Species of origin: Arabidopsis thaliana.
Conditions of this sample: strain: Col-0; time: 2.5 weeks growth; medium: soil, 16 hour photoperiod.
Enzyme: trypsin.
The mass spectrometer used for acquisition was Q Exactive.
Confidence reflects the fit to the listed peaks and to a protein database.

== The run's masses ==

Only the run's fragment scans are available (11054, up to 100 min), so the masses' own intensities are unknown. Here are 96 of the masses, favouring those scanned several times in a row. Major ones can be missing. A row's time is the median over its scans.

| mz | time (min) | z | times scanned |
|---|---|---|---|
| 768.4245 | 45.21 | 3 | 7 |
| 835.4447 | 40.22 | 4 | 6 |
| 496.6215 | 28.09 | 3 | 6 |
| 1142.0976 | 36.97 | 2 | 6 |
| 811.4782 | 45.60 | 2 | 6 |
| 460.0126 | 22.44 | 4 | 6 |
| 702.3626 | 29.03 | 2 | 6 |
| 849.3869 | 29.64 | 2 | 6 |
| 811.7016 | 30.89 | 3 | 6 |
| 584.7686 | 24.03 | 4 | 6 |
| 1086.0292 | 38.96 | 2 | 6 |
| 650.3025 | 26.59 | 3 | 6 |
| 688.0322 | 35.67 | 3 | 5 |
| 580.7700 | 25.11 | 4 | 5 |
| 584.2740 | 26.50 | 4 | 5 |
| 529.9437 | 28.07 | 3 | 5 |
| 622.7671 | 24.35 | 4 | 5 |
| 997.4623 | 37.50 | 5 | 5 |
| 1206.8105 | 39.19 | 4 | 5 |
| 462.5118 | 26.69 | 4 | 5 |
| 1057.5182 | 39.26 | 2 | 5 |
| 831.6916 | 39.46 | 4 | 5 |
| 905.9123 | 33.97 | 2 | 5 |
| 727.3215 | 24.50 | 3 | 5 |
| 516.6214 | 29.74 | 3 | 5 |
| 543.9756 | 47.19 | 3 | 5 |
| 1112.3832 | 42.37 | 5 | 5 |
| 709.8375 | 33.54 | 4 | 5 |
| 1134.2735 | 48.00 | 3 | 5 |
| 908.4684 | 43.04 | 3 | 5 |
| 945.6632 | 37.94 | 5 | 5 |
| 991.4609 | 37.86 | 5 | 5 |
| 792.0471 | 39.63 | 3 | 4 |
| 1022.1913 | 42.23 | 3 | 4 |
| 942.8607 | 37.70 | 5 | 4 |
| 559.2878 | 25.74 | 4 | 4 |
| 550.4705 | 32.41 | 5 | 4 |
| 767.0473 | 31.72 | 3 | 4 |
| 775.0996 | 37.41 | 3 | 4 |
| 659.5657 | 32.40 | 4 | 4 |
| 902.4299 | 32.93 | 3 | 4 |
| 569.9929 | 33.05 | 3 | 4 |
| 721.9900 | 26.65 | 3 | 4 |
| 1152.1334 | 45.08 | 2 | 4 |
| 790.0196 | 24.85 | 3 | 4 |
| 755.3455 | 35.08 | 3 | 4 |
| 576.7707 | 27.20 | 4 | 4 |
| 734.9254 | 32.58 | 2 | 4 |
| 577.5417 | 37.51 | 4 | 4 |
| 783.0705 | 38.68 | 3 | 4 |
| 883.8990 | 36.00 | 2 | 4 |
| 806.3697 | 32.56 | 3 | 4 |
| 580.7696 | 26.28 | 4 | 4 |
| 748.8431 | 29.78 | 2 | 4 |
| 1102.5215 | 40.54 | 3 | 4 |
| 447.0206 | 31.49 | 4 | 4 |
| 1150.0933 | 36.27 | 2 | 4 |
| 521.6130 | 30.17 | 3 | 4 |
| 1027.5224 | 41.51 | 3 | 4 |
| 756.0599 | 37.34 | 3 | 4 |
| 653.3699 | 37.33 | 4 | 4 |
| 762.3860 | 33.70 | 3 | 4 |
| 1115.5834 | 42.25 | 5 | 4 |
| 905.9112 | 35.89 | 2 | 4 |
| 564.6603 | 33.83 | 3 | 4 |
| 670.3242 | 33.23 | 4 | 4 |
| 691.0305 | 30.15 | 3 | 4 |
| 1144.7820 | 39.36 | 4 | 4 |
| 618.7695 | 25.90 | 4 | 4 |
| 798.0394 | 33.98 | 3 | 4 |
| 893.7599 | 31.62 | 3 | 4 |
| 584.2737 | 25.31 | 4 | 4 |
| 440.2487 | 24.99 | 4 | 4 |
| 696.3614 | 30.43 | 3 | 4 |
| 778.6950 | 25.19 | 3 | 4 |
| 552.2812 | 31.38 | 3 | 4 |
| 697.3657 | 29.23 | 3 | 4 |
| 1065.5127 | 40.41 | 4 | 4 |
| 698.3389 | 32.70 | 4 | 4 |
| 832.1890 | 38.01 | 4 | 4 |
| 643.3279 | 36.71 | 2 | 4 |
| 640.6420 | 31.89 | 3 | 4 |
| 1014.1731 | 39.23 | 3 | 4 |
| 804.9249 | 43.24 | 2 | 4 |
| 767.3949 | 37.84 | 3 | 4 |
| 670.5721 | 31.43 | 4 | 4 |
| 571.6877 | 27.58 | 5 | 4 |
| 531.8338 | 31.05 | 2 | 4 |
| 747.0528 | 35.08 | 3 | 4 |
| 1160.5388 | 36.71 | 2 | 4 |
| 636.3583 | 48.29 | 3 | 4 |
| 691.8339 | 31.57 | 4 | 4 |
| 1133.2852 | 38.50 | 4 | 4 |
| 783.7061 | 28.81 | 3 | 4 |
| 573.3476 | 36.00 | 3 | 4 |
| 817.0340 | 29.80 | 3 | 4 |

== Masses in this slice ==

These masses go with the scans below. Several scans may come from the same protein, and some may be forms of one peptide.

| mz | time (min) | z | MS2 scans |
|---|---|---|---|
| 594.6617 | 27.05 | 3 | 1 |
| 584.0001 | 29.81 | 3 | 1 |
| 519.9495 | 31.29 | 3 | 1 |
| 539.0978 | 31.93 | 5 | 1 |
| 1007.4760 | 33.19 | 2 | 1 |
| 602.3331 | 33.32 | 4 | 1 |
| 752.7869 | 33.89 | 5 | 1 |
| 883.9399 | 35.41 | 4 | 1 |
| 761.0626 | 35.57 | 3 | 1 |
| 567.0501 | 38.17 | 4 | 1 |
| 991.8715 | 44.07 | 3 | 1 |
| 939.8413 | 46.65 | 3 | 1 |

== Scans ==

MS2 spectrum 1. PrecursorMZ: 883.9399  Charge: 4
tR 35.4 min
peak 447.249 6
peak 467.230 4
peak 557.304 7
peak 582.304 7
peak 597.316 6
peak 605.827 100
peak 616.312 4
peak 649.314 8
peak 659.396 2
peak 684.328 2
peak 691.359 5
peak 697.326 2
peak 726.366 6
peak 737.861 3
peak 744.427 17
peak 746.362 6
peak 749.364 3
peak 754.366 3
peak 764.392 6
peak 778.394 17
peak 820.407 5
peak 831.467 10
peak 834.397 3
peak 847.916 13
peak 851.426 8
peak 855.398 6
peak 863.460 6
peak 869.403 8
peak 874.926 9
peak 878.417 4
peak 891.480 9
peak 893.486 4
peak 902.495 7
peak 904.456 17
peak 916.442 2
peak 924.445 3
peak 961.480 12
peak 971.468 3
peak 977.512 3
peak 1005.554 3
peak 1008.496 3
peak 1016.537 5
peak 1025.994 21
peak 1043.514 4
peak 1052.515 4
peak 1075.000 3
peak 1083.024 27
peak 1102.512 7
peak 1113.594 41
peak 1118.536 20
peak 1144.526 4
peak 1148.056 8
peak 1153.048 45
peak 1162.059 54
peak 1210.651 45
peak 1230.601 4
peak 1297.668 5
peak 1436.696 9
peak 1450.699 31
Peak identities: y4 = 447.25 | int(PPNAS) = 467.23 | y11++ = 557.30 | int(PNRVD) = 582.30 | y12-NH3++ = 597.32 | y12++ = 605.83 | int(PIWHD) = 649.31 | b17+++ = 684.33 | y7 = 744.43 | int(PIWHDP) = 746.36 | b6 = 754.37 | y8 = 831.47 | b14++ = 847.92 | b7 = 869.40 | y9 = 902.50 | b15++ = 904.46 | b16++ = 961.48 | y10 = 1016.54 | b17++ = 1025.99 | b18++ = 1083.02 | y11 = 1113.59 | b19++ = 1118.54 | b20-H2O++ = 1153.05 | b20++ = 1162.06 | y12 = 1210.65 | y13 = 1297.67 | b12 = 1450.70
First choice: GYPIWHDPNRVDPFLNENASPPNASPSIVNSK
Assignment confidence: 99%

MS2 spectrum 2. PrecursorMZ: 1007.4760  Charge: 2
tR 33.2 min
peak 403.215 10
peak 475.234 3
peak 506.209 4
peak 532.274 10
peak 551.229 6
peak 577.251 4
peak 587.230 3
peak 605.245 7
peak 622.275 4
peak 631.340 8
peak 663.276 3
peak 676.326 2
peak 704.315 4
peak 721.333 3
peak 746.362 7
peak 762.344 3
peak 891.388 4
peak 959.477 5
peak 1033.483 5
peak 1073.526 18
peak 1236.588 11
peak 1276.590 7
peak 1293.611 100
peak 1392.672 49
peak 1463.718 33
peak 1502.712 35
Peak identities: y5 = 532.27 | b5 = 551.23 | b6-NH3 = 605.25 | b6 = 622.28 | y6 = 631.34 | b7-NH3 = 704.32 | b7 = 721.33 | y7 = 746.36 | y9 = 959.48 | y10 = 1073.53 | y11 = 1236.59 | y12-NH3 = 1276.59 | y12 = 1293.61 | y13 = 1392.67 | y14 = 1463.72
First choice: AFSNMAVGYNNVDVEAANK
Assignment confidence: 99%

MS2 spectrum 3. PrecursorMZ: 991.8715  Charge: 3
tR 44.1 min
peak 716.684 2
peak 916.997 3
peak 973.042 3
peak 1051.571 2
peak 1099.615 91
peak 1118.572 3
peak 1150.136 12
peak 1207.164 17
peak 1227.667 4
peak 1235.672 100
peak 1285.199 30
Peak identities: y19++ = 973.04 | y22++ = 1099.62 | y23++ = 1150.14 | y24++ = 1207.16 | y25++ = 1235.67 | y26++ = 1285.20
First choice: YGIAVGNTPGVLTETTAELAASLSLAAARR
Assignment confidence: 60%
Next best: another sequence or form - 40%

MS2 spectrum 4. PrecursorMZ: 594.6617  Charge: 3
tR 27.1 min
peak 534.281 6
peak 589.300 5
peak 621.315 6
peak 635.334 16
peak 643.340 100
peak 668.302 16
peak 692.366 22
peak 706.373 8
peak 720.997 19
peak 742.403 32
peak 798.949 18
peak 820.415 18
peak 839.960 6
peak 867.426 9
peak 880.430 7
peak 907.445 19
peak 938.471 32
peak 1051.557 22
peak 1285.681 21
Peak identities: y11++ = 643.34 | y13++ = 742.40 | y14++ = 798.95 | y7 = 867.43 | y8 = 938.47 | y9 = 1051.56 | y11 = 1285.68
First choice: NAIVVPHIASASKW[+31.9898]TR
Assignment confidence: 35%
Next best: another sequence or form - 65%

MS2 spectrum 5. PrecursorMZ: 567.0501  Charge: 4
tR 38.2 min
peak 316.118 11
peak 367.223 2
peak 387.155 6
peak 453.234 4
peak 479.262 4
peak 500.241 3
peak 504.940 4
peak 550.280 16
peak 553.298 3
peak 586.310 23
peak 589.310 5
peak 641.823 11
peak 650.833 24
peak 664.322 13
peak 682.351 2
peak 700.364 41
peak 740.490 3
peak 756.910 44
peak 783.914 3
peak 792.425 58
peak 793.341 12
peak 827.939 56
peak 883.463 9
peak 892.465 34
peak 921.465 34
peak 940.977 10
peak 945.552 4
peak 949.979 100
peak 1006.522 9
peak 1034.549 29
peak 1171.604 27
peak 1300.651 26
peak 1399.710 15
Peak identities: int(DEA) = 316.12 | int(DEAA) = 387.16 | y3 = 453.23 | int(LVEH) = 479.26 | y12+++ = 504.94 | y4 = 550.28 | y9++ = 586.31 | y10-H2O++ = 641.82 | y10++ = 650.83 | y5 = 664.32 | b7 = 682.35 | y11++ = 700.36 | y12++ = 756.91 | y13-NH3++ = 783.91 | y13++ = 792.43 | y14++ = 827.94 | y15-H2O++ = 883.46 | y15++ = 892.47 | y7 = 921.47 | y16-H2O++ = 940.98 | y16++ = 949.98 | y17++ = 1006.52 | y8 = 1034.55 | y9 = 1171.60 | y10 = 1300.65 | y11 = 1399.71
First choice: GPVIDEAALVEHLKENPMFR
Assignment confidence: 99%

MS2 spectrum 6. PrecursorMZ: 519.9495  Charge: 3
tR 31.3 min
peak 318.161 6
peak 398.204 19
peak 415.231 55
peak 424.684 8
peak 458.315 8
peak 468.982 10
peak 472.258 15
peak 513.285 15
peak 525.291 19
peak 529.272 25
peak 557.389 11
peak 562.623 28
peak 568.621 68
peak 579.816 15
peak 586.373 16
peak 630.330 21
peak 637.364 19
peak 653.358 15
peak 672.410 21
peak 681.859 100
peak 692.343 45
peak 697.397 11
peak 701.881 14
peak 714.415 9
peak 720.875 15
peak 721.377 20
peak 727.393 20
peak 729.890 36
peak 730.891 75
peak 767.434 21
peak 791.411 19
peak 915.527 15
Peak identities: y4-NH3 = 398.20 | y4 = 415.23 | y5 = 529.27 | y6 = 692.34 | b7 = 767.43 | y7 = 791.41
First choice: [+42.0106]-AKPVSIEVYNPNGK
Assignment confidence: 90%

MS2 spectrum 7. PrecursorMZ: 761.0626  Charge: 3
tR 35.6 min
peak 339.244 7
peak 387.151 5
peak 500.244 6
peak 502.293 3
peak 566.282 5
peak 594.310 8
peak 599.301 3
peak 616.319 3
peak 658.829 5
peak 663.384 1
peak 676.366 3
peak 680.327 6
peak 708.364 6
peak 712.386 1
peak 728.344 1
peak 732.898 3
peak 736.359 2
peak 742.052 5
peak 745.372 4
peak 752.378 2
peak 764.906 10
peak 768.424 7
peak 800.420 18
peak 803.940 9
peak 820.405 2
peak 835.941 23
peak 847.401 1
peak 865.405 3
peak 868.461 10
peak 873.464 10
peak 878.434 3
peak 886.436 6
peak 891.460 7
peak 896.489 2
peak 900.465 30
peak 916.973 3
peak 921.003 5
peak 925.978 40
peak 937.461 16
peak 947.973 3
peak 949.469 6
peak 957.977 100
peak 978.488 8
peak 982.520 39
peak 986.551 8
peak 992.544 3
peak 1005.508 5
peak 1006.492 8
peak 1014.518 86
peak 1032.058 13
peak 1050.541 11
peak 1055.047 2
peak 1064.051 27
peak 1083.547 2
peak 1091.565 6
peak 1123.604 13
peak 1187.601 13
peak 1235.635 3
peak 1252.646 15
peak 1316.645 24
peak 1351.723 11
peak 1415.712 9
Against scan 5, this peptide measures about 15.99 Da heavier. Moved by the same mass: scan 5's y4 to 566.28, y5 to 680.33, y7 to 937.46, y8 to 1050.54, y9 to 1187.60.
Peak identities: int(DEAA) = 387.15 | y4 = 566.28 | y9++ = 594.31 | b12++ = 616.32 | y10++ = 658.83 | y11-CH4SO++ = 676.37 | y5 = 680.33 | y11++ = 708.36 | y19+++ = 742.05 | y12++ = 764.91 | y13-CH4SO++ = 768.42 | y13++ = 800.42 | y14-CH4SO++ = 803.94 | y14++ = 835.94 | y15-CH4SO++ = 868.46 | y7-CH4SO = 873.46 | y15-H2O++ = 891.46 | y15++ = 900.47 | y16-CH4SO++ = 925.98 | y7 = 937.46 | y16-NH3++ = 949.47 | y16++ = 957.98 | y17-CH4SO++ = 982.52 | y8-CH4SO = 986.55 | y17-H2O++ = 1005.51 | y17++ = 1014.52 | y18-CH4SO++ = 1032.06 | y8 = 1050.54 | y18-H2O++ = 1055.05 | y18++ = 1064.05 | y9-CH4SO = 1123.60 | y9 = 1187.60 | y10-CH4SO = 1252.65 | y10 = 1316.65 | y11-CH4SO = 1351.72 | y11 = 1415.71
First choice: GPVIDEAALVEHLKENPM[+15.9949]FR
Assignment confidence: 99%

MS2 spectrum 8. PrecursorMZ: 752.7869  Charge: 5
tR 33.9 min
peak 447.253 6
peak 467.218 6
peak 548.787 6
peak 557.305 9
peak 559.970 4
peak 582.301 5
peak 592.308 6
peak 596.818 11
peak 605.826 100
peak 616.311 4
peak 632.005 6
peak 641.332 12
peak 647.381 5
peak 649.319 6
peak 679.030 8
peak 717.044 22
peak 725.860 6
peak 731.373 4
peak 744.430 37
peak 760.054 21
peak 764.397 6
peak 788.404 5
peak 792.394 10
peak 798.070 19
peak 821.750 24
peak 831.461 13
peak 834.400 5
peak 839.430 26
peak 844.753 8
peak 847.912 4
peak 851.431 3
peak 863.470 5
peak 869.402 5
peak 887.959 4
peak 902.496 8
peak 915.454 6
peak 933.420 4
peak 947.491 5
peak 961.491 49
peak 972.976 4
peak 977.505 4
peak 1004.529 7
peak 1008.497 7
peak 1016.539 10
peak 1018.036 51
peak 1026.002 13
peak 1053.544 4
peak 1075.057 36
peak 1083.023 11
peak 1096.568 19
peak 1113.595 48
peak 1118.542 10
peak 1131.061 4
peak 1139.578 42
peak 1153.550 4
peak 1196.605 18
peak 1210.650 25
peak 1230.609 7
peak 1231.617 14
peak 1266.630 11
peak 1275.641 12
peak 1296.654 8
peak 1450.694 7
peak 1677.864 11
Relative to scan 1, this peptide measures about 227.17 Da heavier. The peaks in common include scan 1's y7, y8, y9, y10, y11, y11++, y12 and y12++. Moved by the same mass, divided by the ion's charge: that scan's b7 to 1096.57 (b9 here), b12 to 1677.86 (b14 here), b14++ to 961.49 (b16++ here), b15++ to 1018.04 (b17++ here), b16++ to 1075.06 (b18++ here).
Peak identities: y4 = 447.25 | b9++ = 548.79 | y11++ = 557.31 | int(PNRVD) = 582.30 | b15+++ = 592.31 | y12-H2O++ = 596.82 | y12++ = 605.83 | b16+++ = 641.33 | y6 = 647.38 | b17+++ = 679.03 | b18+++ = 717.04 | y7 = 744.43 | b19+++ = 760.05 | b20+++ = 798.07 | b21+++ = 821.75 | y8 = 831.46 | b14++ = 839.43 | b15++ = 887.96 | y9 = 902.50 | b24+++ = 915.45 | b16++ = 961.49 | y10 = 1016.54 | b17++ = 1018.04 | b18++ = 1075.06 | b9 = 1096.57 | y11 = 1113.60 | b19-NH3++ = 1131.06 | b19++ = 1139.58 | b20++ = 1196.61 | y12 = 1210.65 | b22-H2O++ = 1266.63 | b22++ = 1275.64 | b14 = 1677.86
First choice: VKGYPIWHDPNRVDPFLNENASPPNASPSIVNSK
Assignment confidence: 99%

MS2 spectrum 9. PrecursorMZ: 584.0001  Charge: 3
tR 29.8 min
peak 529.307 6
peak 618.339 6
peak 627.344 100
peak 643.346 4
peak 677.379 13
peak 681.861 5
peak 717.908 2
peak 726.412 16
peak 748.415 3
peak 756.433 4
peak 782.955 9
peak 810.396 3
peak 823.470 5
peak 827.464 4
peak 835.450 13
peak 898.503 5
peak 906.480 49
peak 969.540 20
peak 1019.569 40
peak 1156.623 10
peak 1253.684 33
Peak identities: y11-H2O++ = 618.34 | y11++ = 627.34 | y5 = 677.38 | y13-NH3++ = 717.91 | y13++ = 726.41 | y6 = 748.42 | y14++ = 782.96 | y7 = 835.45 | y8 = 906.48 | y9 = 1019.57 | y10 = 1156.62 | y11 = 1253.68
First choice: NAIVVPHIASASKWTR
Assignment confidence: 99%

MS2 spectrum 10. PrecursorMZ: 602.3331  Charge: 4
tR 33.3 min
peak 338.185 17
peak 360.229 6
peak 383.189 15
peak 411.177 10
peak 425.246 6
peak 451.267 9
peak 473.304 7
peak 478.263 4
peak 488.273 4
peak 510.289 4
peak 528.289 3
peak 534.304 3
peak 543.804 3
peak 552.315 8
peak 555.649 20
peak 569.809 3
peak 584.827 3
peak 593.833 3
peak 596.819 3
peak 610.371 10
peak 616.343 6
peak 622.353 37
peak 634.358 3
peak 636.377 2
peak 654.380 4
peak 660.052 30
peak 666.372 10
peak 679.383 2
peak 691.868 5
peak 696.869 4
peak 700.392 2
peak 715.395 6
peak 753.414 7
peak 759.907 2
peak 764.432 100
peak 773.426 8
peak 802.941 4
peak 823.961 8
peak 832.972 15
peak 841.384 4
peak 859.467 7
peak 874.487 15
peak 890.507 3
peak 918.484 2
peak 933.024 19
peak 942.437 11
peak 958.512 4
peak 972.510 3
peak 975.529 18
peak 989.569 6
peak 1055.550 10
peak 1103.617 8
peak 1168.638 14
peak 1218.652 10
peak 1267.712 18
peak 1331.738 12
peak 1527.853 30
Peak identities: int(SLH) = 338.19 | y3 = 360.23 | int(ISLH) = 451.27 | y4 = 473.30 | y8++ = 488.27 | y9-NH3++ = 543.80 | y9++ = 552.32 | y14+++ = 555.65 | y5 = 610.37 | y16+++ = 622.35 | y17+++ = 660.05 | y11++ = 666.37 | y13++ = 764.43 | y6 = 773.43 | y14-H2O++ = 823.96 | y14++ = 832.97 | y7 = 874.49 | y16++ = 933.02 | b9-H2O = 958.51 | y8 = 975.53 | y17++ = 989.57 | y9 = 1103.62 | y10 = 1218.65 | y11 = 1331.74 | y13 = 1527.85
First choice: EADLISLHPVLDKTTYHLVNK
Assignment confidence: 99%

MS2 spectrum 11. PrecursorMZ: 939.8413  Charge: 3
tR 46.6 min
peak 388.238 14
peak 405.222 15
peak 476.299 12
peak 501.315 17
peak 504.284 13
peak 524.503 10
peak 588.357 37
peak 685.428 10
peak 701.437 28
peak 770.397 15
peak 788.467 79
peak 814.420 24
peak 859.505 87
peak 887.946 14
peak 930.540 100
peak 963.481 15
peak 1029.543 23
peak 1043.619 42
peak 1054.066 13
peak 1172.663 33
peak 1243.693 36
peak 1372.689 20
Peak identities: y4 = 388.24 | b4 = 405.22 | y5 = 501.32 | b5 = 504.28 | y6 = 588.36 | y7 = 701.44 | y8 = 788.47 | y9 = 859.51 | y10 = 930.54 | b11 = 1029.54 | y11 = 1043.62 | y12 = 1172.66 | b13 = 1243.69 | b14 = 1372.69
First choice: YGIAVGNTPGVLTETTAELAASLSLAAAR
Assignment confidence: 90%

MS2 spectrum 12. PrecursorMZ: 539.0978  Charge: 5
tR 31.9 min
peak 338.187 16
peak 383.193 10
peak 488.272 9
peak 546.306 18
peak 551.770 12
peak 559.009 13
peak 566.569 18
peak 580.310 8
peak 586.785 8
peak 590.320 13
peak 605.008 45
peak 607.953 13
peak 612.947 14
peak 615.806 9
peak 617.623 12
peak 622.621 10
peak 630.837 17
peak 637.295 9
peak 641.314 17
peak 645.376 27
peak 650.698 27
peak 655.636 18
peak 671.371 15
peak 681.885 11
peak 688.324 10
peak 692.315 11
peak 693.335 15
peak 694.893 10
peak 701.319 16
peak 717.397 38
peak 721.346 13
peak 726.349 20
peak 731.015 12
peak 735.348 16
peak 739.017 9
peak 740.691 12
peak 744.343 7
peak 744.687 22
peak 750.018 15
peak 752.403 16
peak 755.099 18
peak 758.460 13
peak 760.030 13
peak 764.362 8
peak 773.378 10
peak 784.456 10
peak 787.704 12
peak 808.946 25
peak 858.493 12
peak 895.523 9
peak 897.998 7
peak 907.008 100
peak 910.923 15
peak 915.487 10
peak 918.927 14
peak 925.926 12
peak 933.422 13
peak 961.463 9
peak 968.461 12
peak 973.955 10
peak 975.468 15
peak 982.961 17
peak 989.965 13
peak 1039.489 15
Relative to scan 10, the neutral mass is about 285.15 Da heavier. Moved by the same mass, divided by the ion's charge: that scan's y3 to 645.38 (y5 here), y4 to 758.46 (y6 here), y5 to 895.52 (y7 here), y8++ to 630.84 (y10++ here), y9++ to 694.89 (y11++ here).
Peak identities: int(SLH) = 338.19 | y4 = 546.31 | y9++ = 580.31 | y15+++ = 605.01 | y10++ = 630.84 | y5 = 645.38 | y16+++ = 650.70 | y11++ = 694.89 | y18+++ = 717.40 | y12++ = 752.40 | y19+++ = 755.10 | y6 = 758.46 | y13++ = 808.95 | y14++ = 858.49 | y7 = 895.52 | y15-H2O++ = 898.00 | y15++ = 907.01
First choice: EADLISLHPVLDKTTYHLVNKER
Assignment confidence: 99%

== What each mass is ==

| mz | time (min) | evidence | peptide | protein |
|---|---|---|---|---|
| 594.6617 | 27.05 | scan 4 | NAIVVPHIASASKW[+31.9898]TR (only a guess) | HPR, if the peptide is right |
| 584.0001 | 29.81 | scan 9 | NAIVVPHIASASKWTR | HPR |
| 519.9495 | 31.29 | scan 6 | [+42.0106]-AKPVSIEVYNPNGK | HPR |
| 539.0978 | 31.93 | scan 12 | EADLISLHPVLDKTTYHLVNKER | HPR |
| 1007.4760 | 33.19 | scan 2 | AFSNMAVGYNNVDVEAANK | HPR |
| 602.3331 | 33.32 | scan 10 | EADLISLHPVLDKTTYHLVNK | HPR |
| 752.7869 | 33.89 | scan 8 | VKGYPIWHDPNRVDPFLNENASPPNASPSIVNSK | HPR |
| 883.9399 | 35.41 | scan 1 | GYPIWHDPNRVDPFLNENASPPNASPSIVNSK | HPR |
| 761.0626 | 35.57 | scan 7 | GPVIDEAALVEHLKENPM[+15.9949]FR | HPR |
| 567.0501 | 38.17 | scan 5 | GPVIDEAALVEHLKENPMFR | HPR |
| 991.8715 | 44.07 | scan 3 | YGIAVGNTPGVLTETTAELAASLSLAAARR (uncertain) | HPR, if the peptide is right |
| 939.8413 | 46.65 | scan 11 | YGIAVGNTPGVLTETTAELAASLSLAAAR | HPR |

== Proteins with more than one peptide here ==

- Scans 1, 2, 5, 6, 7, 8, 9, 10, 11 and 12: 9 peptides of Glycerate dehydrogenase HPR, peroxisomal (HPR, Q9C9W5). These scans cover residues 2-15, 89-136, 236-258, 274-293, 314-329 and 344-377 of its 386 residues. Scans 3 and 4 may belong here too.